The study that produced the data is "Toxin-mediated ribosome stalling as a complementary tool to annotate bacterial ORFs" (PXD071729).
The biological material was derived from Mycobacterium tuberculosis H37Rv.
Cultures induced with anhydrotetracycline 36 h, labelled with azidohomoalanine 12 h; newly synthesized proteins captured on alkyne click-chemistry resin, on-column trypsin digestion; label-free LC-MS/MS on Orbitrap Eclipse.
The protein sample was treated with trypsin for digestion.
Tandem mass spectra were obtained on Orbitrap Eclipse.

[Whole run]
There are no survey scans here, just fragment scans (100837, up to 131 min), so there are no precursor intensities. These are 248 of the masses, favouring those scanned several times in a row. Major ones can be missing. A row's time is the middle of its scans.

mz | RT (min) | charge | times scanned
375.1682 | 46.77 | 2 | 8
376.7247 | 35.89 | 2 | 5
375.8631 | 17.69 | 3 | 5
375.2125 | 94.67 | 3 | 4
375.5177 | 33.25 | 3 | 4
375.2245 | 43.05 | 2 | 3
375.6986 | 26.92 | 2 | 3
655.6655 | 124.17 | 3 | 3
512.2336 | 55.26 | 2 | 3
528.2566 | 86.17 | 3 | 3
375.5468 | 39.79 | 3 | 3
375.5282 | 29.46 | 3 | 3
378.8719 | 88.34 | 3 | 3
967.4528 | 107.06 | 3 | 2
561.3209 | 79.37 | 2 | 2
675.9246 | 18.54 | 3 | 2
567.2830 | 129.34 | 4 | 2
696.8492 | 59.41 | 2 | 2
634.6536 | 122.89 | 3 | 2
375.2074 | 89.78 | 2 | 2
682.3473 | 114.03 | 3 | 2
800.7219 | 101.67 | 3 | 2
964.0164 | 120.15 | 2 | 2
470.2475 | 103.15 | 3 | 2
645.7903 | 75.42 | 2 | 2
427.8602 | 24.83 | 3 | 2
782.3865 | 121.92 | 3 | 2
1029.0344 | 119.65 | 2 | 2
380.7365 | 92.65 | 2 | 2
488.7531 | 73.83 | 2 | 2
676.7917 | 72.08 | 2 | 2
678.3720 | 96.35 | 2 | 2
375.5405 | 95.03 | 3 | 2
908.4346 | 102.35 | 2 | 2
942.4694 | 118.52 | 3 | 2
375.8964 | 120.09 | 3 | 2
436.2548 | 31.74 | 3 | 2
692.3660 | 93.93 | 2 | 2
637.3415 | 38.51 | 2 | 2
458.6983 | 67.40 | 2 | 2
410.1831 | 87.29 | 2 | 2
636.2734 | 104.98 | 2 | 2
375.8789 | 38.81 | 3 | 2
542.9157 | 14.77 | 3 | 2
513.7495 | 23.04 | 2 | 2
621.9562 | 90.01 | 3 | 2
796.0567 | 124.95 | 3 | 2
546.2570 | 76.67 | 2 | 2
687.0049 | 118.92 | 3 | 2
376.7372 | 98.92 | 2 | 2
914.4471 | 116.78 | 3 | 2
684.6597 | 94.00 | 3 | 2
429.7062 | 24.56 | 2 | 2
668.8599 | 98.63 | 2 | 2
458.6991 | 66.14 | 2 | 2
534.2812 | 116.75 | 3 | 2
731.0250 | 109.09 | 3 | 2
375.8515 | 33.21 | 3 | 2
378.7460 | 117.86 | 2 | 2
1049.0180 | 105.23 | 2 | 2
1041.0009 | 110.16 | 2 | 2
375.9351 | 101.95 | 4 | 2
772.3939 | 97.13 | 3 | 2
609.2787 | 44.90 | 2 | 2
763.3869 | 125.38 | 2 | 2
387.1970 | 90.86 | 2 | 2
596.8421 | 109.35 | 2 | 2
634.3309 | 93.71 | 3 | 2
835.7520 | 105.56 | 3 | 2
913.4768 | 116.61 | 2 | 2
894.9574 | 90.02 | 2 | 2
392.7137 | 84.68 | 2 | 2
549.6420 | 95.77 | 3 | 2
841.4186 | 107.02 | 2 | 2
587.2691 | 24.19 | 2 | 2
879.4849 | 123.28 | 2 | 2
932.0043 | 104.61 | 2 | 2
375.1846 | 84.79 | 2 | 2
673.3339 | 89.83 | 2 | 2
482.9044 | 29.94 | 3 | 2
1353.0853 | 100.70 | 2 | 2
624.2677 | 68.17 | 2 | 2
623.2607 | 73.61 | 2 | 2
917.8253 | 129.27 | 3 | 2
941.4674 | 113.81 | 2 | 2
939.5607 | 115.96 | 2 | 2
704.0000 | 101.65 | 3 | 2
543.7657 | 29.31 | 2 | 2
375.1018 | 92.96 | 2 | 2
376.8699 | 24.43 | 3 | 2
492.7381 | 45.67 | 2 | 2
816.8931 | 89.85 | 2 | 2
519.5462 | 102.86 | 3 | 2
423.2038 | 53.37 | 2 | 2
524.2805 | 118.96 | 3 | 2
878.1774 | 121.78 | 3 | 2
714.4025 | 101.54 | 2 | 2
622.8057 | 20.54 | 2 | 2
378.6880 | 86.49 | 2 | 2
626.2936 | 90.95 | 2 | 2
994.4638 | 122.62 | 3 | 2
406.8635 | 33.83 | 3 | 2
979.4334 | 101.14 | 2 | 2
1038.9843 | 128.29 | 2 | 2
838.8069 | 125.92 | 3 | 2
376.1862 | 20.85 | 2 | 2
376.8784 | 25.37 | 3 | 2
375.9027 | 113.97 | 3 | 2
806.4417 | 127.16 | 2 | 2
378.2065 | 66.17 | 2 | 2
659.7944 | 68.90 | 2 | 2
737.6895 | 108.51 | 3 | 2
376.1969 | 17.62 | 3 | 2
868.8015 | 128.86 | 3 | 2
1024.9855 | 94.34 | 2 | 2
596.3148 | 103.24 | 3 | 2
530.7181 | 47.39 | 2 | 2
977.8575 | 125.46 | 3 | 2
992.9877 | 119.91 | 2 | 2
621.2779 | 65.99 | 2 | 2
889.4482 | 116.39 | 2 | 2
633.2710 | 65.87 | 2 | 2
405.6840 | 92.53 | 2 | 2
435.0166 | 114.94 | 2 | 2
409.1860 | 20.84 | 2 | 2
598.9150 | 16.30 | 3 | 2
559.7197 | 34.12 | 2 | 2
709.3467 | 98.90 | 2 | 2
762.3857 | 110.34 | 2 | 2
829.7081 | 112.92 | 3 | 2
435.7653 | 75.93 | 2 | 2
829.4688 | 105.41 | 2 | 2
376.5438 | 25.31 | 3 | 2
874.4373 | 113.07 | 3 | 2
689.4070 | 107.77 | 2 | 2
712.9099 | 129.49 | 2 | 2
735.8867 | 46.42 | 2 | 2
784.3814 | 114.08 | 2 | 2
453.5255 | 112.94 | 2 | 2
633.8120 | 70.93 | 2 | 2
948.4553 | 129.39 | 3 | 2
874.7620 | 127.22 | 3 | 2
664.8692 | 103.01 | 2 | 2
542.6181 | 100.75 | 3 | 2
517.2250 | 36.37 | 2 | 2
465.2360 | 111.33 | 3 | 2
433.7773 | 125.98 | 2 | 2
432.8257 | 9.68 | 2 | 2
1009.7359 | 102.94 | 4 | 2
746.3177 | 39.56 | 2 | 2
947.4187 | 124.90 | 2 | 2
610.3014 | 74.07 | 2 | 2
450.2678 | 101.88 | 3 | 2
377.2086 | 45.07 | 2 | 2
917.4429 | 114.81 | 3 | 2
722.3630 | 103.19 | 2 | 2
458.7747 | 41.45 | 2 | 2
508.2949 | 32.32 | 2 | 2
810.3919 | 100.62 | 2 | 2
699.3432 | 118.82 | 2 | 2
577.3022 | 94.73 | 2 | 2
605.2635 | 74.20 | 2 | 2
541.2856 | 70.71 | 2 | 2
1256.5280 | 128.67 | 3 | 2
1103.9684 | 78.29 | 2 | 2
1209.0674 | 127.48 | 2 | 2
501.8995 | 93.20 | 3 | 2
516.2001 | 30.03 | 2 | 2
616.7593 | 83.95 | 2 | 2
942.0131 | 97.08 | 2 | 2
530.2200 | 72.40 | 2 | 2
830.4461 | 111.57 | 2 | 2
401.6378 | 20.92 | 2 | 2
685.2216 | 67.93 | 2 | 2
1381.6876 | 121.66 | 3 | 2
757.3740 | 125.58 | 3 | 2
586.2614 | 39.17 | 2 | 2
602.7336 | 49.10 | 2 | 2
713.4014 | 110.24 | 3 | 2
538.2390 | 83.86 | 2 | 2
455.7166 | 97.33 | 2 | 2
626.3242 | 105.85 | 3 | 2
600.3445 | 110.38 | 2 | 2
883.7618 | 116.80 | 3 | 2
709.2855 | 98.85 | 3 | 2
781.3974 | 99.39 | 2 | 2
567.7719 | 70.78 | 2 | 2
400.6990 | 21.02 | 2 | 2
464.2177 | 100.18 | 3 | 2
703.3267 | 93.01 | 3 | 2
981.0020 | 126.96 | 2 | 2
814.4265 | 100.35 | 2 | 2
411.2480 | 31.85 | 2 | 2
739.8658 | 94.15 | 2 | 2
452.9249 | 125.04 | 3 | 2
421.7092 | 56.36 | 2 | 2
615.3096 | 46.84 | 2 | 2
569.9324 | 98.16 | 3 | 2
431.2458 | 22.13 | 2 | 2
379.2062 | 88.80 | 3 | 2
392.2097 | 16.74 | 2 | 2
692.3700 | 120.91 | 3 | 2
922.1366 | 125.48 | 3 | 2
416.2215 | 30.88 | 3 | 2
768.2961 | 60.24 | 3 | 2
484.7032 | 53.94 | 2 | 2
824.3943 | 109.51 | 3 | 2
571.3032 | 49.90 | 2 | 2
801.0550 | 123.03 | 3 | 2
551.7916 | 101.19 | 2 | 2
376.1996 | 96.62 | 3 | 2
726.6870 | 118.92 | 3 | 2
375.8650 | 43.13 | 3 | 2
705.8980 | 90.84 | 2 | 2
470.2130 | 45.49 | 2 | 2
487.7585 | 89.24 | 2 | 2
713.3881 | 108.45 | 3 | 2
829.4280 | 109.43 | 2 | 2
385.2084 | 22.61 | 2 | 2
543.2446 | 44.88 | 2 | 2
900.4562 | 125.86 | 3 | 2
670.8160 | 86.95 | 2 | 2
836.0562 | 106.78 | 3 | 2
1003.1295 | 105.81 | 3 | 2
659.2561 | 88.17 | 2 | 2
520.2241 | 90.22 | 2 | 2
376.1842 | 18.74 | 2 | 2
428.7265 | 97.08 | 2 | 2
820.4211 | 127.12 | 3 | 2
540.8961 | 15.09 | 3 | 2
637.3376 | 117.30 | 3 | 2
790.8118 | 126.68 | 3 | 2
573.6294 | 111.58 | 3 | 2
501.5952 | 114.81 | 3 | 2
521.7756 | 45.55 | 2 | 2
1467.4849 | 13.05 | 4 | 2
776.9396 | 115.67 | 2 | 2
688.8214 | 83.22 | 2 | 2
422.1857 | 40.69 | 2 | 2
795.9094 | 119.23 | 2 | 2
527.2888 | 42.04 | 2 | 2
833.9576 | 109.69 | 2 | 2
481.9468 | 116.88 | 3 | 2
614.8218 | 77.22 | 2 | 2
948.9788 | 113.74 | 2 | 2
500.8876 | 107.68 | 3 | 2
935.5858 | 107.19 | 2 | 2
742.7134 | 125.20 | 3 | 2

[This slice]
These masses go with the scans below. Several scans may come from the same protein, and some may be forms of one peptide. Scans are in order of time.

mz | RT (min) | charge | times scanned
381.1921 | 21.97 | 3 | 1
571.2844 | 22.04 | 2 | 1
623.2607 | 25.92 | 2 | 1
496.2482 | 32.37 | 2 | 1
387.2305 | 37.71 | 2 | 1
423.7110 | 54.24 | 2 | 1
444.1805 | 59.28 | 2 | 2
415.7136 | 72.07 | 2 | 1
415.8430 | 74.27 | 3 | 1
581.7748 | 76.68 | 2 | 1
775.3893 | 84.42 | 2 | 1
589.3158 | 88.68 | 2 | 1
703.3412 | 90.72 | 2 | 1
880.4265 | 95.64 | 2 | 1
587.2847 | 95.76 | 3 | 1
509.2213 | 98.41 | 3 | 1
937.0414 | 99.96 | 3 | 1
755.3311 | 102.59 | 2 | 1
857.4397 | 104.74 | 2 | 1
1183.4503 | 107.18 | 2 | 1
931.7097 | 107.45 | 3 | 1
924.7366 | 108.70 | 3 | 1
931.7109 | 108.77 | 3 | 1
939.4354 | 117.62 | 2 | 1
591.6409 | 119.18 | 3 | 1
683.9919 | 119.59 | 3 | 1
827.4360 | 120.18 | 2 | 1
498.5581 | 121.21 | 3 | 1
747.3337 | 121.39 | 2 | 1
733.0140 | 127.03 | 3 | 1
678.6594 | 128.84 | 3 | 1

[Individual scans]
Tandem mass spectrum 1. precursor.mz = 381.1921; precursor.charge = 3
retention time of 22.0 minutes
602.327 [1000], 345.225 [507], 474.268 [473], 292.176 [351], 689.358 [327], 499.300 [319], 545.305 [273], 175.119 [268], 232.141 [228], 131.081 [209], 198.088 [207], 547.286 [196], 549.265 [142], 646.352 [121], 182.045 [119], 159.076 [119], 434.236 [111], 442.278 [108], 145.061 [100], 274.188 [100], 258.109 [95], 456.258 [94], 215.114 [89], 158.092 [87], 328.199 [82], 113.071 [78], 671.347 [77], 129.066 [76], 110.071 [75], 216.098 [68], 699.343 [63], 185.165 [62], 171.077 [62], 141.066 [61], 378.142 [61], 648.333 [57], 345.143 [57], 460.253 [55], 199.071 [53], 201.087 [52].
Plausible peptides:
1. TQEHVSGEVR (prob. 0.90)
Matched peaks: 110.071 [Imm-H]; 158.092 [y1-NH3]; 175.119 [y1]; 274.188 [y2]; 460.253 [y4]; 547.286 [y5]; 646.352 [y6]

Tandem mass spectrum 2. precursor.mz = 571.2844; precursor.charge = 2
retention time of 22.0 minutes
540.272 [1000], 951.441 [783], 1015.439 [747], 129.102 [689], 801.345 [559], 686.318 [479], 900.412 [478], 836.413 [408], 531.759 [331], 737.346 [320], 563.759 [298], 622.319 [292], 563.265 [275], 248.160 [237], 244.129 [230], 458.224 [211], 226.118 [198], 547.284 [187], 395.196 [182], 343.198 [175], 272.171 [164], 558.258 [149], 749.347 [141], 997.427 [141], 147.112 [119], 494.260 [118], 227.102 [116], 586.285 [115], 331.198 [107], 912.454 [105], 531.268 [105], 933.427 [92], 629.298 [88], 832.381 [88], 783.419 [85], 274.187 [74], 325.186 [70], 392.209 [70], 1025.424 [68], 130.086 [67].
Plausible peptides:
1. TQEHVSGEVR (prob. 0.90)
Matched peaks: 274.187 [y2]; 392.209 [y7²⁺]; 547.284 [y5]; 912.454 [y8]
Probably mixed in: KDVDGAYM[+15.9949]TK (2+), giving 147.112 [y1]; 244.129 [b2]; 248.160 [y2]; 343.198 [b3]; 395.196 [y3]; 458.224 [b4]; 558.258 [y4]; 586.285 [b6]; 629.298 [y5]; 686.318 [y6]; 749.347 [b7]; 801.345 [y7]; 900.412 [y8]; 997.427 [b9]; 1015.439 [y9]

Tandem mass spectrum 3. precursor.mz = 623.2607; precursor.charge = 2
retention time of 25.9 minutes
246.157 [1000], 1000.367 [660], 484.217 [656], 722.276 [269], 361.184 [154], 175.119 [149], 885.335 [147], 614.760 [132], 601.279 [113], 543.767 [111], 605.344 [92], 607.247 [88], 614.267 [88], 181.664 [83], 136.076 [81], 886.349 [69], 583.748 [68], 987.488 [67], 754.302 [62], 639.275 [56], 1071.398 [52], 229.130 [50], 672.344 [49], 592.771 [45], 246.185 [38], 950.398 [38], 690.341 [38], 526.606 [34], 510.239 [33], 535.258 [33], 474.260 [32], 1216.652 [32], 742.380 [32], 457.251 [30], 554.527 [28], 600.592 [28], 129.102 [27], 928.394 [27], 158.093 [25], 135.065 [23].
Plausible peptides:
1. YDGRDYDDAR (prob. 0.99)
Matched peaks: 136.076 [Imm-Y]; 158.093 [y1-NH3]; 175.119 [y1]; 229.130 [y2-NH3]; 246.157 [y2]; 361.184 [y3]; 484.217 [y8²⁺]; 607.247 [b5]; 639.275 [y5]; 754.302 [y6]; 885.335 [b7]; 950.398 [y8-NH3]; 1000.367 [b8]; 1071.398 [b9]

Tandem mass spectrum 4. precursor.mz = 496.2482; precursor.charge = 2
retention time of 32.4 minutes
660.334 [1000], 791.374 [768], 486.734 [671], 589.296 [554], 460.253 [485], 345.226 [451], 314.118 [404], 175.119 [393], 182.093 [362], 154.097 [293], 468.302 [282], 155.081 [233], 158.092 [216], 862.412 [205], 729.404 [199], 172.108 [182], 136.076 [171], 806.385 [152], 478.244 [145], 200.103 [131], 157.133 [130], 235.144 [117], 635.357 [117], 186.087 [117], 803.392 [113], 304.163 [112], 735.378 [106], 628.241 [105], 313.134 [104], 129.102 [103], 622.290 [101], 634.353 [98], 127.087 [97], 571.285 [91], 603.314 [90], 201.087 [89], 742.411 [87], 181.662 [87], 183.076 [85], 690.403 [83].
Plausible peptides:
1. NAALDVM[+15.9949]NK (prob. 0.90)
Matched peaks: 129.102 [y1-H2O]; 158.092 [a2]; 186.087 [b2]; 622.290 [y5]; 735.378 [y6]; 742.411 [y7-CH4SO]
Probably mixed in: QAMAEDAVR (2+), giving 175.119 [y1]; 200.103 [b2]; 345.226 [y3]; 460.253 [y4]; 589.296 [y5]; 660.334 [y6]; 791.374 [y7]; 862.412 [y8]

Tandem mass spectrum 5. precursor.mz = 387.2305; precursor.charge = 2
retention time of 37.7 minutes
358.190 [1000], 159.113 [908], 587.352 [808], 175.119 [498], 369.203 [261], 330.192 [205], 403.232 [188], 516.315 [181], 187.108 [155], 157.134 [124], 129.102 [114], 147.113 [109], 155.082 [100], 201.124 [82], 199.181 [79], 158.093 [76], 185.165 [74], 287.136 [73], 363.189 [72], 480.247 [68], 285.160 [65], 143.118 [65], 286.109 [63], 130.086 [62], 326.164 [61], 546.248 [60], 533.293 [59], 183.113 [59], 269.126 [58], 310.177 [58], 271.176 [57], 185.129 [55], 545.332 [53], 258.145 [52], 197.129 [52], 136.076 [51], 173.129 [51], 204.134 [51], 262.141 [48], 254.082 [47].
Plausible peptides:
1. SVAIVER (prob. 0.95)
Matched peaks: 157.134 [internal AI-CO]; 158.093 [y1-NH3]; 159.113 [a2]; 175.119 [y1]; 185.129 [internal AI]; 187.108 [b2]; 258.145 [b3]; 287.136 [y2-NH3]; 403.232 [y3]; 516.315 [y4]; 587.352 [y5]

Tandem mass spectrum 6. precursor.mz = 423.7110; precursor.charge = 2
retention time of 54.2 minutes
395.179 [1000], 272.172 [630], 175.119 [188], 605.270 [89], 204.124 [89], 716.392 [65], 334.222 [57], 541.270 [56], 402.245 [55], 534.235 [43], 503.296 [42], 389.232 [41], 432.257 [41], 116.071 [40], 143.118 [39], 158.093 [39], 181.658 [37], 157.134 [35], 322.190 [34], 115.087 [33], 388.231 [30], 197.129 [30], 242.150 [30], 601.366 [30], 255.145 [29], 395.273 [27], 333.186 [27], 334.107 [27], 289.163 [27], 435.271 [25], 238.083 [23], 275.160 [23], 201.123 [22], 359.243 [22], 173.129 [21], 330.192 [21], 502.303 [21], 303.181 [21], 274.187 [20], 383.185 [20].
Plausible peptides:
1. GALAM[+15.9949]DPR (prob. 0.99)
Matched peaks: 158.093 [y1-NH3]; 175.119 [y1]; 242.150 [b3]; 255.145 [y2-NH3]; 272.172 [y2]; 334.107 [internal AM[+15.9949]D]; 534.235 [y4]; 541.270 [y5-CH4SO]; 605.270 [y5]

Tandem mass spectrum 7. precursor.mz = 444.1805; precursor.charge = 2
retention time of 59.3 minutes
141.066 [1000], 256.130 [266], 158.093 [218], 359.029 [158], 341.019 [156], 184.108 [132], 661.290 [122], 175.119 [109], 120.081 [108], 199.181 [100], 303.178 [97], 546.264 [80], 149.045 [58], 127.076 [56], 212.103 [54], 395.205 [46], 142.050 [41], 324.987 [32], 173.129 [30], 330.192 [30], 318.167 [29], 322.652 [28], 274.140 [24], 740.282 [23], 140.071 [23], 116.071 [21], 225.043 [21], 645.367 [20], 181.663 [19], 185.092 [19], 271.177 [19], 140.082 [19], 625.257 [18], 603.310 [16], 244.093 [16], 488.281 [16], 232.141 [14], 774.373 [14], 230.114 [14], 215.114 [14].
Plausible peptides:
1. FDDDYGR (prob. 0.99)
Matched peaks: 120.081 [Imm-F]; 158.093 [y1-NH3]; 175.119 [y1]; 215.114 [y2-NH3]; 232.141 [y2]; 395.205 [y3]; 625.257 [y5]; 740.282 [y6]
Probably mixed in: LIDGADAGR (2+), giving 303.178 [y3]; 546.264 [y6]; 661.290 [y7]; 774.373 [y8]

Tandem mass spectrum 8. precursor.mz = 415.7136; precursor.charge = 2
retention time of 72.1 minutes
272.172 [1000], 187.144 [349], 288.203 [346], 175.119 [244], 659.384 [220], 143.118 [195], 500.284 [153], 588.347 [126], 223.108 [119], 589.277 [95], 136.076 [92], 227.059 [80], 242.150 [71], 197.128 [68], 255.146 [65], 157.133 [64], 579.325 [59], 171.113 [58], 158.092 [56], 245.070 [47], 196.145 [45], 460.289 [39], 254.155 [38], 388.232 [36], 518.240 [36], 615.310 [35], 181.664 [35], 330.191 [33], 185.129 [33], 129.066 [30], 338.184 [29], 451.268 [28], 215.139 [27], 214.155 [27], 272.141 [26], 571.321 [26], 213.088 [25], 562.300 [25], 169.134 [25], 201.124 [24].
Compared with scan 6, the neutral mass is about 15.99 Da lighter. Recurring here: that scan's b3, y1 and y2. Moved by the same mass: scan 6's y4 to 518.240, y5 to 589.277.
Plausible peptides:
1. GALAMDPR (prob. 0.99)
Matched peaks: 129.066 [b2]; 158.092 [y1-NH3]; 175.119 [y1]; 214.155 [a3]; 242.150 [b3]; 255.146 [y2-NH3]; 272.172 [y2]; 518.240 [y4]; 589.277 [y5]

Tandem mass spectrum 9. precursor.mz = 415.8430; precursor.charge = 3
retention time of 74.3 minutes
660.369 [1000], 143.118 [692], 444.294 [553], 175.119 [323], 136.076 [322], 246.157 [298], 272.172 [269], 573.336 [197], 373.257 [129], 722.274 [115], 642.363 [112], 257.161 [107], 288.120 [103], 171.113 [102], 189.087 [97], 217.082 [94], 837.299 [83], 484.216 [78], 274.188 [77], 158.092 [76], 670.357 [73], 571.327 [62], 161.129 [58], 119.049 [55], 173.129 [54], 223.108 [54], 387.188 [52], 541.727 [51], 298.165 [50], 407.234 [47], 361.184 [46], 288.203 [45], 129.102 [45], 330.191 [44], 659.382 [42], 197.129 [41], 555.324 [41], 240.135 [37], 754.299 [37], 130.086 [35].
Same neutral mass as scan 3, at another charge, but 48 min later. Shared peaks include that scan's y1, y2, y3, y6 and y8²⁺.
Plausible peptides:
1. YDGRDYDDAR (prob. 0.99)
Matched peaks: 136.076 [Imm-Y]; 158.092 [y1-NH3]; 175.119 [y1]; 246.157 [y2]; 361.184 [y3]; 484.216 [y8²⁺]; 541.727 [y9²⁺]; 754.299 [y6]
Probably mixed in: GLSEAVVR (2+), giving 171.113 [b2]; 274.188 [y2]; 373.257 [y3]; 387.188 [b4]; 444.294 [y4]; 573.336 [y5]; 660.369 [y6]

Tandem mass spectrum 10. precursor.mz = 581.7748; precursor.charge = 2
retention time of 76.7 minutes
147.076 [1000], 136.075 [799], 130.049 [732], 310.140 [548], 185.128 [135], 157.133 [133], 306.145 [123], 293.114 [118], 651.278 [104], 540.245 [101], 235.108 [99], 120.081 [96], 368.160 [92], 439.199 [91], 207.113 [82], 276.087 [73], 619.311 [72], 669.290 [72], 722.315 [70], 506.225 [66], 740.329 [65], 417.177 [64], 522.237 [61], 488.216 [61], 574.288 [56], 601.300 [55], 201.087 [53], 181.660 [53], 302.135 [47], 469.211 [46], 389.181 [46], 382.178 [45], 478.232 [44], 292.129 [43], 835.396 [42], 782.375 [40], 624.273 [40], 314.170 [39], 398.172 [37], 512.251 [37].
Plausible peptides:
1. IAETGFYAYQ (prob. 0.99)
Matched peaks: 120.081 [Imm-F]; 130.049 [y1-NH3]; 136.075 [Imm-Y]; 147.076 [y1]; 157.133 [a2]; 185.128 [b2]; 201.087 [internal AE]; 207.113 [internal YA-CO]; 235.108 [internal YA]; 292.129 [y2-H2O]; 293.114 [y2-NH3]; 302.135 [internal AET]; 306.145 [internal TGF]; 310.140 [y2]; 314.170 [b3]; 368.160 [internal GFY]; 382.178 [internal FYA]; 398.172 [internal YAY]; 439.199 [internal GFYA]; 469.211 [internal TGFY]; 601.300 [b6-H2O]; 619.311 [b6]; 782.375 [b7]; 835.396 [b8-H2O]

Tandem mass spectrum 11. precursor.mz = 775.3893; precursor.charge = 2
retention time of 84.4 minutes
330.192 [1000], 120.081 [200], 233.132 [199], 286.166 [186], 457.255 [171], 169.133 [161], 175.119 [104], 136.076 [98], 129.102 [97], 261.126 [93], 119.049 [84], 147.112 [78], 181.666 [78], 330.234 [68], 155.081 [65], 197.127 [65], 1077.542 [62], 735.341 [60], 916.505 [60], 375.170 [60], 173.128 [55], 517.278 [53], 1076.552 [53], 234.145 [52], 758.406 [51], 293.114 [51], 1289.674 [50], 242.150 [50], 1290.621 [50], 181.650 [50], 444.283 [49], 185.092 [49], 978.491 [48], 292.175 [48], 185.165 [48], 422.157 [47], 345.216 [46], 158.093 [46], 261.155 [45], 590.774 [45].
Plausible peptides:
1. M[+15.9949]LGGVC[+57.0215]VNTGTIPSK (prob. 0.99)
Matched peaks: 129.102 [y1-H2O]; 147.112 [y1]; 197.127 [b2-CH4SO]; 233.132 [a2]; 234.145 [y2]; 261.126 [b2]; 375.170 [b4]; 444.283 [y4]; 916.505 [y9]; 1076.552 [y10]; 1289.674 [y13]

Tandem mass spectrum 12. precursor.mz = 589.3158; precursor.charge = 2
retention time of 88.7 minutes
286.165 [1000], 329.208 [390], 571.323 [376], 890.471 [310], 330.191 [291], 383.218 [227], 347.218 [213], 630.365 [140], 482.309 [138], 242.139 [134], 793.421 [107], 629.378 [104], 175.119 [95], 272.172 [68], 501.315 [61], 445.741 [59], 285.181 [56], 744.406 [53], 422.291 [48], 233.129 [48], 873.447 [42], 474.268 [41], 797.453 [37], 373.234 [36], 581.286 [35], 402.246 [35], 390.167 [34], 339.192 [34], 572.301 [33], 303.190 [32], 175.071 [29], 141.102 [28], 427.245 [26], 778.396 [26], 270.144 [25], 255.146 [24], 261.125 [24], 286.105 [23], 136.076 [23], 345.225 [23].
Plausible peptides:
1. SSIPYEVGVAR (prob. 0.99)
Matched peaks: 136.076 [Imm-Y]; 175.071 [b2]; 175.119 [y1]; 270.144 [b3-H2O]; 345.225 [y3]; 390.167 [internal PYE]; 402.246 [y4]; 445.741 [y8²⁺]; 501.315 [y5]; 793.421 [y7]; 873.447 [y8-NH3]; 890.471 [y8]

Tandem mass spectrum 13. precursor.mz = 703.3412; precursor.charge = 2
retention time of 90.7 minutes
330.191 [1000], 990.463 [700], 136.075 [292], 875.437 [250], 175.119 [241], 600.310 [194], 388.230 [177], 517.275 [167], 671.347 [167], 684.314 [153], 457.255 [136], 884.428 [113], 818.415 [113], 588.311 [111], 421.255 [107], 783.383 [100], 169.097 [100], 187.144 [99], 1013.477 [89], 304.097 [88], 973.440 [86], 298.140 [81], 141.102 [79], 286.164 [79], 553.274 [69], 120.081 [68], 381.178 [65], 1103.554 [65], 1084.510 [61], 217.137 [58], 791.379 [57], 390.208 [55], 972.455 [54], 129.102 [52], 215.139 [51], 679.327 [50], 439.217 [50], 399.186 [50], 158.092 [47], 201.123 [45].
Plausible peptides:
1. [-17.0265]-QIPAETVMYSAGR (prob. 0.99)
Matched peaks: 136.075 [Imm-Y]; 158.092 [y1-NH3]; 175.119 [y1]; 298.140 [internal PAE]; 390.208 [y4]; 399.186 [internal PAET]; 553.274 [y5]; 684.314 [y6]; 783.383 [y7]; 884.428 [y8]; 1013.477 [y9]; 1084.510 [y10]

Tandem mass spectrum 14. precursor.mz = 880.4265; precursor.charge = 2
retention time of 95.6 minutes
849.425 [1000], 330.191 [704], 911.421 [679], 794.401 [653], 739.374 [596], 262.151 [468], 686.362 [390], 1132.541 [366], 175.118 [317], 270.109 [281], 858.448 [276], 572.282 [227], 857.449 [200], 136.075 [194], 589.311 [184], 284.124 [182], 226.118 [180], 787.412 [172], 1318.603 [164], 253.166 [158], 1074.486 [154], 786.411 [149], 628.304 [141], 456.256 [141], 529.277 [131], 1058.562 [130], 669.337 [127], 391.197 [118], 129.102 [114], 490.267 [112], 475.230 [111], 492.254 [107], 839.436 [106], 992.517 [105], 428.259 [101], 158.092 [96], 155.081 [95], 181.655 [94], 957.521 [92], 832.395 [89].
Plausible peptides:
1. GDLRGEPADYPPPGYR (prob. 0.99)
Matched peaks: 136.075 [Imm-Y]; 155.081 [internal PG]; 158.092 [y1-NH3]; 175.118 [y1]; 284.124 [internal GEP]; 456.256 [internal LRGE]; 475.230 [y4-NH3]; 492.254 [y4]; 572.282 [y5-NH3]; 589.311 [y5]; 628.304 [b6]; 669.337 [y6-NH3]; 686.362 [y6]; 794.401 [y14²⁺]; 832.395 [y7-NH3]; 849.425 [y7]; 911.421 [b9]; 1074.486 [b10]; 1132.541 [y10]; 1318.603 [y12]

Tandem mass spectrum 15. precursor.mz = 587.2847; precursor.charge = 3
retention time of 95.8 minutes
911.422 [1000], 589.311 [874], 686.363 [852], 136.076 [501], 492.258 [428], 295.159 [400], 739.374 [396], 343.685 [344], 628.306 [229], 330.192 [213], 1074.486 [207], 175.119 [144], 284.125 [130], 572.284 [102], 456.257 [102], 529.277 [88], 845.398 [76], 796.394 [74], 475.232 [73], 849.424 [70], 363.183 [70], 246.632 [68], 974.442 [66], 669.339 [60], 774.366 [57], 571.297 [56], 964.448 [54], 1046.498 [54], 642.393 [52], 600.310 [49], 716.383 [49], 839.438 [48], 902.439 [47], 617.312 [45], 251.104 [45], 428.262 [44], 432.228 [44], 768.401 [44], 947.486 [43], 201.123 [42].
The same neutral mass as scan 14, at another charge and at about the same time. Shared peaks include that scan's b6, b9, b10, y1, y4, y5, y6 and y7.
Plausible peptides:
1. GDLRGEPADYPPPGYR (prob. 0.99)
Matched peaks: 136.076 [Imm-Y]; 175.119 [y1]; 246.632 [y4²⁺]; 284.125 [internal GEP]; 295.159 [y5²⁺]; 343.685 [y6²⁺]; 363.183 [b7²⁺]; 456.257 [internal LRGE]; 475.232 [y4-NH3]; 492.258 [y4]; 572.284 [y5-NH3]; 589.311 [y5]; 600.310 [a6]; 628.306 [b6]; 669.339 [y6-NH3]; 686.363 [y6]; 768.401 [a8]; 796.394 [b8]; 849.424 [y7]; 911.422 [b9]; 964.448 [y8]; 1046.498 [a10]; 1074.486 [b10]

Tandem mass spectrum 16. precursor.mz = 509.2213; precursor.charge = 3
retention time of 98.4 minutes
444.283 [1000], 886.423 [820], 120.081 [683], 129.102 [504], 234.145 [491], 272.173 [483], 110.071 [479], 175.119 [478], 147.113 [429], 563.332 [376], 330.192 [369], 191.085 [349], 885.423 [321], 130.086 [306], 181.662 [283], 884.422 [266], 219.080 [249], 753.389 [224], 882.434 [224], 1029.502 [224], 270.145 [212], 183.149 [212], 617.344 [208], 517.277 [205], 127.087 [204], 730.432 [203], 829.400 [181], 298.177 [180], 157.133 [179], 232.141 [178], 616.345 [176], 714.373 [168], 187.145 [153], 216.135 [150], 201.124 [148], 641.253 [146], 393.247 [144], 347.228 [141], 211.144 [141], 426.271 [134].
Plausible peptides:
1. M[+15.9949]AMM[+15.9949]FEDGHPLSK (prob. 0.55)
2. M[+15.9949]AM[+15.9949]MFEDGHPLSK (prob. 0.35)
3. MAM[+15.9949]M[+15.9949]FEDGHPLSK (prob. 0.05)
Matched peaks (best match): 110.071 [Imm-H]; 120.081 [Imm-F]; 129.102 [y1-H2O]; 130.086 [y1-NH3]; 147.113 [y1]; 183.149 [internal PL-CO]; 191.085 [a2]; 201.124 [internal LS]; 211.144 [internal PL]; 216.135 [y2-H2O]; 219.080 [b2]; 234.145 [y2]; 298.177 [internal PLS]; 347.228 [y3]; 426.271 [y4-H2O]; 444.283 [y4]; 563.332 [y5-H2O]; 753.389 [y7]; 882.434 [y8]; 1029.502 [y9]

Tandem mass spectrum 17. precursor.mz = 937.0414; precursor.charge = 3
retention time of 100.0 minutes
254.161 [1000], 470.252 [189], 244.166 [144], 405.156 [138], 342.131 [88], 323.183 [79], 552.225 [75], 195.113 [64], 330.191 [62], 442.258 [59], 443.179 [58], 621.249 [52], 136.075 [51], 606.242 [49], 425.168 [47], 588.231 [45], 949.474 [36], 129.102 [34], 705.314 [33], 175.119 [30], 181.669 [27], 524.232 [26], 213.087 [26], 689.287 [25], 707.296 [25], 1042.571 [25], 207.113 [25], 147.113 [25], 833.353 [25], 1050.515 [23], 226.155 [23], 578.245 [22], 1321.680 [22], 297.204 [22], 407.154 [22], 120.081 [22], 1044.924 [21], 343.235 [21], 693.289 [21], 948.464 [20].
Plausible peptides:
1. AYFGM[+15.9949]APM[+15.9949]EDYDDEYYDDRAPSR (prob. 0.60)
Matched peaks: 120.081 [Imm-F]; 136.075 [Imm-Y]; 175.119 [y1]; 207.113 [a2]

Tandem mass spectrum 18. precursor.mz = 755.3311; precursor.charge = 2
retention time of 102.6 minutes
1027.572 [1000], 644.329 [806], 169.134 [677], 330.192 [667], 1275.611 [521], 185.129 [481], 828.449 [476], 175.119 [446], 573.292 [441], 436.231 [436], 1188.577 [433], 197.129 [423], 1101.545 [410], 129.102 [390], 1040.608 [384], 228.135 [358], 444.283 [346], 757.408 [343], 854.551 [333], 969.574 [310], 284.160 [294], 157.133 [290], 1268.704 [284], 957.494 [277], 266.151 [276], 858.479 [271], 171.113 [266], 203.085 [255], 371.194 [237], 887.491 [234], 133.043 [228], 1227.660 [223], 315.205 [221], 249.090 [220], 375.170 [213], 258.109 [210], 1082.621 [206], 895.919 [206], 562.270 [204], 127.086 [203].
Plausible peptides:
1. MAMM[+15.9949]FEDGHPLSK (prob. 0.50)
2. MAM[+15.9949]MFEDGHPLSK (prob. 0.10)
Matched peaks (best match): 129.102 [y1-H2O]; 203.085 [b2]; 444.283 [y4]
Probably mixed in: LAADVADVPTVVIAR (2+), giving 175.119 [y1]; 185.129 [b2]; 371.194 [b4]; 854.551 [y8]; 969.574 [y9]; 1040.608 [y10]

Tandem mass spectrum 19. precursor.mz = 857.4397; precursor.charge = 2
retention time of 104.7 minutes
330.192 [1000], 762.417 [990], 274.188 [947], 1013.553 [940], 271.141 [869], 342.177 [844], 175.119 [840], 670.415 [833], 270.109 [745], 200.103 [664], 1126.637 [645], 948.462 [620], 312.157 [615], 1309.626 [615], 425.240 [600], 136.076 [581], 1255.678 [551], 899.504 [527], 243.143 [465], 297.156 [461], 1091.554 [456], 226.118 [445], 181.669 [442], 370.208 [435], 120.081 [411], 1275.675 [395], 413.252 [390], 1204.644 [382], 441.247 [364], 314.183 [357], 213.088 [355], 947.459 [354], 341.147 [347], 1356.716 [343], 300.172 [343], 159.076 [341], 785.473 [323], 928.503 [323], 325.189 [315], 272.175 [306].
Plausible peptides: no reliable match

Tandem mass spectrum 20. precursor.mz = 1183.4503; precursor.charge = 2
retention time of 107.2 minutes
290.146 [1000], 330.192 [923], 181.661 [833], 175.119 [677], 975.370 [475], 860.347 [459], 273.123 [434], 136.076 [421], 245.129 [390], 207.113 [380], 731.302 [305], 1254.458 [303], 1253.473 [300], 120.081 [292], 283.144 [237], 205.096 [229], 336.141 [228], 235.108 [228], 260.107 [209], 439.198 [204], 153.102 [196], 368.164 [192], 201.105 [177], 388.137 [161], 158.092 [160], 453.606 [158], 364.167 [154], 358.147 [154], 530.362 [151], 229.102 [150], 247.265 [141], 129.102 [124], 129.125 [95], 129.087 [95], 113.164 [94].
Plausible peptides:
1. AYFGMAPMEDYDDEYYDDR (prob. 0.90)
Matched peaks: 120.081 [Imm-F]; 136.076 [Imm-Y]; 158.092 [y1-NH3]; 175.119 [y1]; 201.105 [internal PM-CO]; 205.096 [internal FG]; 207.113 [a2]; 229.102 [internal PM]; 235.108 [b2]; 260.107 [internal GMA]; 273.123 [y2-NH3]; 290.146 [y2]; 336.141 [internal FGM]; 358.147 [internal PME]; 364.167 [b3-H2O]; 368.164 [internal YFG]; 439.198 [b4]; 731.302 [y5]; 860.347 [y6]; 975.370 [y7]

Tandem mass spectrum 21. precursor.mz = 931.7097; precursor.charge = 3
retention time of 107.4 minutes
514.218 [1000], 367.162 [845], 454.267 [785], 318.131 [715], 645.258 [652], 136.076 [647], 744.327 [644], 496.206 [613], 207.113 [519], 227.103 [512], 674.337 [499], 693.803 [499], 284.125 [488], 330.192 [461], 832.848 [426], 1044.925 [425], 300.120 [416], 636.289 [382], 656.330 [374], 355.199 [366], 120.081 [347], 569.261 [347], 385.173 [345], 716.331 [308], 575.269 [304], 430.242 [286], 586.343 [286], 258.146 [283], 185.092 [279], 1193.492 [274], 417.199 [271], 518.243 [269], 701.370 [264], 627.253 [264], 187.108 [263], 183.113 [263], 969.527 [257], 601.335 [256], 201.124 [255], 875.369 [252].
Plausible peptides:
1. AYFGMAPM[+15.9949]EDYDDEYYDDRAPSR (prob. 0.55)
2. AYFGM[+15.9949]APMEDYDDEYYDDRAPSR (prob. 0.30)
Matched peaks (best match): 120.081 [Imm-F]; 136.076 [Imm-Y]; 207.113 [a2]; 430.242 [y4]; 586.343 [y5]; 636.289 [y10²⁺]; 693.803 [y11²⁺]; 701.370 [y6]; 832.848 [y13²⁺]

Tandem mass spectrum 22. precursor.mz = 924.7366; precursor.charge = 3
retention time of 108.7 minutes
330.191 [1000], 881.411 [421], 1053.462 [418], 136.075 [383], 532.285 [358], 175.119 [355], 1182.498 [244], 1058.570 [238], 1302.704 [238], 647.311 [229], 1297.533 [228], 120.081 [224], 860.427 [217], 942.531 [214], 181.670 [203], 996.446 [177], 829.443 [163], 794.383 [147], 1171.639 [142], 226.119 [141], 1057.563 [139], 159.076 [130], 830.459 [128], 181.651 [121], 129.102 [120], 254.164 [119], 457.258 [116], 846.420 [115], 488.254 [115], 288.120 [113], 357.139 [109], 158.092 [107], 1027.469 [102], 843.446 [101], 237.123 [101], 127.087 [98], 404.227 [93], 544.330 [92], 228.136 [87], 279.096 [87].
Plausible peptides:
1. SAESLYDFNLATYDEGDSFDQSAAR (prob. 0.99)
Matched peaks: 120.081 [Imm-F]; 136.075 [Imm-Y]; 158.092 [y1-NH3]; 159.076 [b2]; 175.119 [y1]; 228.136 [internal NL]; 279.096 [internal YD]; 288.120 [b3]; 357.139 [b4-H2O]; 404.227 [y4]; 532.285 [y5]; 647.311 [y6]; 794.383 [y7]; 881.411 [y8]; 996.446 [y9]; 1053.462 [y10]; 1182.498 [y11]; 1297.533 [y12]

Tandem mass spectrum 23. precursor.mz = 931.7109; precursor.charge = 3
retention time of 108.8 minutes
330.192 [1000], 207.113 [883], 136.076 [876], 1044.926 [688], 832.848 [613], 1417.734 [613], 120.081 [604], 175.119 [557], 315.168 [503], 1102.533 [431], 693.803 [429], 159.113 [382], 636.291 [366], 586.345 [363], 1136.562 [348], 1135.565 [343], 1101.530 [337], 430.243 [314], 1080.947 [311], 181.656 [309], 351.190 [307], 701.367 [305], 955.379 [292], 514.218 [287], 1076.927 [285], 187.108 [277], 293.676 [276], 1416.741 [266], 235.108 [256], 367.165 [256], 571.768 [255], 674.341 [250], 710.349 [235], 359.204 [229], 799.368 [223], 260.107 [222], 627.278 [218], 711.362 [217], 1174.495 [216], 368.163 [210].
Plausible peptides:
1. AYFGMAPM[+15.9949]EDYDDEYYDDRAPSR (prob. 0.95)
Matched peaks: 120.081 [Imm-F]; 136.076 [Imm-Y]; 175.119 [y1]; 207.113 [a2]; 235.108 [b2]; 260.107 [internal GMA]; 293.676 [y5²⁺]; 351.190 [y6²⁺]; 359.204 [y3]; 368.163 [internal YFG]; 430.243 [y4]; 571.768 [y9²⁺]; 586.345 [y5]; 627.278 [y10-H2O²⁺]; 636.291 [y10²⁺]; 693.803 [y11²⁺]; 701.367 [y6]; 799.368 [y7-NH3]; 832.848 [y13²⁺]; 1044.926 [y17-CH4SO²⁺]; 1076.927 [y17²⁺]

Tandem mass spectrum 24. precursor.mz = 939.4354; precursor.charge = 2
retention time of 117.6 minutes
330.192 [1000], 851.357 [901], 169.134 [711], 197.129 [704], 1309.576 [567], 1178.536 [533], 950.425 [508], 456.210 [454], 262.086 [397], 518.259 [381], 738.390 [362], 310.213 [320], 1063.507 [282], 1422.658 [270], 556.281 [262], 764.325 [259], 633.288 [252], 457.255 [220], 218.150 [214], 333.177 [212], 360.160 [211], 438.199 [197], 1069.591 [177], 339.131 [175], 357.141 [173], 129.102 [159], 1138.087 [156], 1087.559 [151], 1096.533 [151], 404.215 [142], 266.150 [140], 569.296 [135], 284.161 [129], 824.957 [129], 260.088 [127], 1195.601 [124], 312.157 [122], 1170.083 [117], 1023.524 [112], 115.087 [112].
Plausible peptides:
1. DGSPVIMDLVSMDNADAK (prob. 0.99)
Matched peaks: 129.102 [y1-H2O]; 169.134 [internal PV-CO]; 197.129 [internal PV]; 218.150 [y2]; 260.088 [b3]; 266.150 [internal SPV-H2O]; 284.161 [internal SPV]; 310.213 [internal PVI]; 333.177 [y3]; 339.131 [b4-H2O]; 357.141 [b4]; 360.160 [internal IMD]; 404.215 [y4]; 438.199 [b5-H2O]; 456.210 [b5]; 518.259 [y5]; 556.281 [internal PVIMD]; 569.296 [b6]; 633.288 [y6]; 764.325 [y7]; 851.357 [y8]; 950.425 [y9]; 1063.507 [y10]; 1096.533 [b11-H2O]; 1178.536 [y11]; 1309.576 [y12]; 1422.658 [y13]

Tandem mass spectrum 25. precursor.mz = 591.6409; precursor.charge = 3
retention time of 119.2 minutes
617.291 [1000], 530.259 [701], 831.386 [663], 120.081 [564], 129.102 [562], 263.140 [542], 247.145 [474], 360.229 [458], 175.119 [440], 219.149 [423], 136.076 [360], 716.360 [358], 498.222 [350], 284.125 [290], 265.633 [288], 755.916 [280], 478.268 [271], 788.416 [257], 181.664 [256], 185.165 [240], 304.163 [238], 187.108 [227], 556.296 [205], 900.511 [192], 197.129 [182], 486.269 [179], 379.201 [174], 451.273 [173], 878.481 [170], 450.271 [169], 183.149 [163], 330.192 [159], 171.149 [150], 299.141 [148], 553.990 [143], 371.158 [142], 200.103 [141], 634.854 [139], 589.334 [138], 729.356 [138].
Plausible peptides:
1. VFLLSPADVDVSPEER (prob. 0.99)
Matched peaks: 120.081 [Imm-F]; 175.119 [y1]; 187.108 [internal VS]; 219.149 [a2]; 247.145 [b2]; 265.633 [y4²⁺]; 284.125 [internal PAD]; 304.163 [y2]; 360.229 [b3]; 371.158 [internal SPAD]; 498.222 [internal PADVD]; 530.259 [y4]; 617.291 [y5]; 716.360 [y6]; 831.386 [y7]

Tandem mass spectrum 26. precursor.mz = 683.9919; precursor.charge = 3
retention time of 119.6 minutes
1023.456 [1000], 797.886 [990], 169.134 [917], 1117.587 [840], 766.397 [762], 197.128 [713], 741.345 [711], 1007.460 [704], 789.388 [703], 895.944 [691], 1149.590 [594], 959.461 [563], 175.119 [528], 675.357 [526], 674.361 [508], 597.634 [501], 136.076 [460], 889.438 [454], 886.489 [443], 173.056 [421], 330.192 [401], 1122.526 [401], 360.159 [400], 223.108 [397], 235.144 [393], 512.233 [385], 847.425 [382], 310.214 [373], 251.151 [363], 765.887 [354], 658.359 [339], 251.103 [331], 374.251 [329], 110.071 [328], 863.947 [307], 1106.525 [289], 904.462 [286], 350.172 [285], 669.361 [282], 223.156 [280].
Plausible peptides:
1. DGSPVIMDLVSM[+15.9949]DNADAKR (prob. 0.85)
2. DGSPVIM[+15.9949]DLVSMDNADAKR (prob. 0.10)
Matched peaks (best match): 173.056 [b2]; 175.119 [y1]; 310.214 [internal PVI]; 360.159 [internal IMD]; 374.251 [y3]; 512.233 [y9²⁺]; 597.634 [y16³⁺]; 674.361 [y6]; 741.345 [y13²⁺]; 765.887 [y14-CH4SO²⁺]; 789.388 [y7]; 797.886 [y14²⁺]; 847.425 [y15²⁺]; 863.947 [y16-CH4SO²⁺]; 895.944 [y16²⁺]; 959.461 [y18-NH3²⁺]; 1023.456 [y9]; 1122.526 [y10]

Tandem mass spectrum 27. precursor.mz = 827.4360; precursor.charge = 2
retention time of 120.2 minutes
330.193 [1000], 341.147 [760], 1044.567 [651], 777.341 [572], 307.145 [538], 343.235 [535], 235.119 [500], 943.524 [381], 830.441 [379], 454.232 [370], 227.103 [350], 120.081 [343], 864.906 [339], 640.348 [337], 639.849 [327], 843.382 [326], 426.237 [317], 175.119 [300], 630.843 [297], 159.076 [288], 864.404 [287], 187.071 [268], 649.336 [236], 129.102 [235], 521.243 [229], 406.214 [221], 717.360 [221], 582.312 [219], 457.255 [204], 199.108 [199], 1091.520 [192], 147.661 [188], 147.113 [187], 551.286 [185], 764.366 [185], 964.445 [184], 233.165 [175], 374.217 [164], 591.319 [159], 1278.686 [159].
Plausible peptides:
1. FIDPHTILVEDQAR (prob. 0.99)
Matched peaks: 120.081 [Imm-F]; 175.119 [y1]; 233.165 [a2]; 374.217 [y3]; 582.312 [y10-H2O²⁺]; 591.319 [y10²⁺]; 630.843 [y11-H2O²⁺]; 639.849 [y11²⁺]; 640.348 [y11²⁺ M+1]; 717.360 [y6]; 830.441 [y7]; 943.524 [y8]; 1044.567 [y9]; 1278.686 [y11]

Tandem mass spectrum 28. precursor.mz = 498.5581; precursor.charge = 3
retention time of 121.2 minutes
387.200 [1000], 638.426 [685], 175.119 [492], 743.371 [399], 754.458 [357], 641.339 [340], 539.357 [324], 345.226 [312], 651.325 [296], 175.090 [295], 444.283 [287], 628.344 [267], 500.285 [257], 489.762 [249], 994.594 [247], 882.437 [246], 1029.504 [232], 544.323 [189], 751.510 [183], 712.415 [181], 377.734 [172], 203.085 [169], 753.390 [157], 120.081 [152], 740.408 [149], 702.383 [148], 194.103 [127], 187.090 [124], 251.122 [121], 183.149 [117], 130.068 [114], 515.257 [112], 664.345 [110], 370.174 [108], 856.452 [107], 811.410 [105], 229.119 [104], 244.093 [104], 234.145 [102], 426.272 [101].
Plausible peptides:
1. MAMMFEDGHPLSK (prob. 0.99)
Matched peaks: 120.081 [Imm-F]; 175.090 [a2]; 203.085 [b2]; 234.145 [y2]; 426.272 [y4-H2O]; 444.283 [y4]; 515.257 [y9²⁺]; 753.390 [y7]; 882.437 [y8]; 1029.504 [y9]
Probably mixed in: KPTVLVIDQIPDR (3+), giving 175.119 [y1]; 387.200 [y3]; 500.285 [y4]; 539.357 [b5]; 628.344 [y5]; 638.426 [b6]; 743.371 [y6]; 751.510 [b7]; 856.452 [y7]; 994.594 [b9]

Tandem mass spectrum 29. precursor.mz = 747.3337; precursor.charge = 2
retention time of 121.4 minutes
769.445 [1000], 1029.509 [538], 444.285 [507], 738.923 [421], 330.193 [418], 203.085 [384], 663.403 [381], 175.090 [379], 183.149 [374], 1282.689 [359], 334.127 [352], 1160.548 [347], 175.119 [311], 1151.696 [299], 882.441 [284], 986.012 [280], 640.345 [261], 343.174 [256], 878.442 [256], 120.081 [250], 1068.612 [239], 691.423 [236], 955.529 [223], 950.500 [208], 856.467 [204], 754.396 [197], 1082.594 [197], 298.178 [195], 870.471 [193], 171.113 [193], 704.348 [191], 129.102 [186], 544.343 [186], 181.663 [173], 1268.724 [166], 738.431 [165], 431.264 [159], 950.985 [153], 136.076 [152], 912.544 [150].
The same neutral mass as scan 28, at another charge and at about the same time. The peaks in common include scan 28's b2, y4, y8 and y9.
Plausible peptides:
1. MAMMFEDGHPLSK (prob. 0.90)
Matched peaks: 120.081 [Imm-F]; 129.102 [y1-H2O]; 175.090 [a2]; 203.085 [b2]; 298.178 [internal PLS]; 334.127 [b3]; 444.285 [y4]; 882.441 [y8]; 1029.509 [y9]; 1160.548 [y10]

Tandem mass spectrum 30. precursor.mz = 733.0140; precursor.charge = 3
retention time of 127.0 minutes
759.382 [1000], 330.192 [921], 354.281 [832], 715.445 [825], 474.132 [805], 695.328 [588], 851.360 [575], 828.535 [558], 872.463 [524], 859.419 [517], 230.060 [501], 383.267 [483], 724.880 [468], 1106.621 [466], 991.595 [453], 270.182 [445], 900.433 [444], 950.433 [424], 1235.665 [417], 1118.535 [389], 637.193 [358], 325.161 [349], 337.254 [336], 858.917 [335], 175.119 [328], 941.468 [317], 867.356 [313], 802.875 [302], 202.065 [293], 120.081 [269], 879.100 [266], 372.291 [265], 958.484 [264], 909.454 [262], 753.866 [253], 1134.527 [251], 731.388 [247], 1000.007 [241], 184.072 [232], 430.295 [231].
Plausible peptides:
1. FRDGSPVIM[+15.9949]DLVSMDNADAK (prob. 0.80)
2. FRDGSPVIMDLVSM[+15.9949]DNADAK (prob. 0.10)
Matched peaks (best match): 120.081 [Imm-F]; 731.388 [a7]; 759.382 [b7]; 851.360 [y8]; 872.463 [b8]; 950.433 [y9]; 1134.527 [b10]

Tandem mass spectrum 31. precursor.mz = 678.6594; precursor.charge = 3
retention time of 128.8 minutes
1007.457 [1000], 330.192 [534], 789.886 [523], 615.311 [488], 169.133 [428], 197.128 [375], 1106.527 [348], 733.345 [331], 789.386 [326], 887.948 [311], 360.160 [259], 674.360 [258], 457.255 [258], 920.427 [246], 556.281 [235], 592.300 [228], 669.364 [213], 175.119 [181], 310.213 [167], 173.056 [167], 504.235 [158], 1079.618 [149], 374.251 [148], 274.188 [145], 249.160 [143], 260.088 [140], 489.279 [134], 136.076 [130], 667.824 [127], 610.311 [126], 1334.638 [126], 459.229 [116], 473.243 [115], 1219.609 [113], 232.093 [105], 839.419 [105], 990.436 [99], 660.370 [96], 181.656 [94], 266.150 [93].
Against scan 26, the neutral mass is about 16.00 Da lighter. The peaks in common include scan 26's b2, y1, y3, y6 and y7. Moved by the same mass, divided by the ion's charge: that scan's y9 to 1007.457, y9²⁺ to 504.235, y10 to 1106.527, y13²⁺ to 733.345, y14²⁺ to 789.886.
Plausible peptides:
1. DGSPVIMDLVSMDNADAKR (prob. 0.99)
Matched peaks: 169.133 [internal PV-CO]; 173.056 [b2]; 175.119 [y1]; 197.128 [internal PV]; 232.093 [a3]; 260.088 [b3]; 310.213 [internal PVI]; 360.160 [internal IMD]; 374.251 [y3]; 459.229 [internal VIMD]; 473.243 [internal IMDL]; 489.279 [y4]; 504.235 [y9²⁺]; 556.281 [internal PVIMD]; 592.300 [y16³⁺]; 610.311 [y11²⁺]; 667.824 [y12²⁺]; 669.364 [internal PVIMDL]; 674.360 [y6]; 733.345 [y13²⁺]; 789.386 [y7]; 789.886 [y14²⁺]; 839.419 [y15²⁺]; 887.948 [y16²⁺]; 920.427 [y8]; 990.436 [y9-NH3]; 1007.457 [y9]; 1106.527 [y10]; 1219.609 [y11]; 1334.638 [y12]

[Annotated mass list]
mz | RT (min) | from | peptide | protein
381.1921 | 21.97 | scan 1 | TQEHVSGEVR | argG
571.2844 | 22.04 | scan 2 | TQEHVSGEVR | argG
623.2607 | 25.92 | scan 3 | YDGRDYDDAR | sepF
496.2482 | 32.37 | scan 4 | NAALDVM[+15.9949]NK | sthA
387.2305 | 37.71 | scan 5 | SVAIVER | sthA
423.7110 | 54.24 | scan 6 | GALAM[+15.9949]DPR | sepF
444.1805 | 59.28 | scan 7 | FDDDYGR | sepF
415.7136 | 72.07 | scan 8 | GALAMDPR | sepF
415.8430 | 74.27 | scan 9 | YDGRDYDDAR | sepF
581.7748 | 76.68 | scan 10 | IAETGFYAYQ | sepF
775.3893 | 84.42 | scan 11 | M[+15.9949]LGGVC[+57.0215]VNTGTIPSK | sthA
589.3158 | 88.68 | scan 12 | SSIPYEVGVAR | sthA
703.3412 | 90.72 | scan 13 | [-17.0265]-QIPAETVMYSAGR | sthA
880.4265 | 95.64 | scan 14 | GDLRGEPADYPPPGYR | sepF
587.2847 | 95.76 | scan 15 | GDLRGEPADYPPPGYR | sepF
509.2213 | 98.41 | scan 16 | M[+15.9949]AMM[+15.9949]FEDGHPLSK (site uncertain) | sepF
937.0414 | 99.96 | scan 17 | AYFGM[+15.9949]APM[+15.9949]EDYDDEYYDDRAPSR (uncertain) | sepF, if the peptide is right
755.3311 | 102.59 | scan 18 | MAMM[+15.9949]FEDGHPLSK (uncertain) | sepF, if the peptide is right
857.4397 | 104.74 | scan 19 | not assigned | -
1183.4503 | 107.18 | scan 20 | AYFGMAPMEDYDDEYYDDR | sepF
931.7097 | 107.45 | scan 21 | AYFGMAPM[+15.9949]EDYDDEYYDDRAPSR (site uncertain) | sepF
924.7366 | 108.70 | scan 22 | SAESLYDFNLATYDEGDSFDQSAAR | argG
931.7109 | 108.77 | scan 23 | AYFGMAPM[+15.9949]EDYDDEYYDDRAPSR | sepF
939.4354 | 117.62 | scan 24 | DGSPVIMDLVSMDNADAK | sepF
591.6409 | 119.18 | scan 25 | VFLLSPADVDVSPEER | sepF
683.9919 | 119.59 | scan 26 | DGSPVIMDLVSM[+15.9949]DNADAKR (site uncertain) | sepF
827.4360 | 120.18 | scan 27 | FIDPHTILVEDQAR | sthA
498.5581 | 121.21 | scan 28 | MAMMFEDGHPLSK | sepF
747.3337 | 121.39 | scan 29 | MAMMFEDGHPLSK | sepF
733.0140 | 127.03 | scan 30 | FRDGSPVIM[+15.9949]DLVSMDNADAK (site uncertain) | sepF
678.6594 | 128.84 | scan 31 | DGSPVIMDLVSMDNADAKR | sepF

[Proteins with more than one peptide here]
- Scans 1, 2 and 22: 2 peptides of Argininosuccinate synthase (argG, P9WPW7). These scans cover residues 331-340 and 355-379 of its 398 residues.
- Scans 3, 6, 7, 8, 9, 10, 14, 15, 16, 20, 21, 23, 24, 25, 26, 28, 29, 30 and 31: 12 peptides of Cell division protein SepF (sepF, P9WGJ5). These scans cover residues 9-31, 38-54, 59-74, 108-115, 117-129, 148-168, 191-206 and 209-218 of its 218 residues. Scans 17 and 18 may belong here too.
- Scans 4, 5, 11, 12, 13 and 27: 6 peptides of Probable soluble pyridine nucleotide transhydrogenase (sthA, P9WHH5). These scans cover residues 28-34, 37-51, 117-130, 258-270, 367-377 and 451-459 of its 468 residues.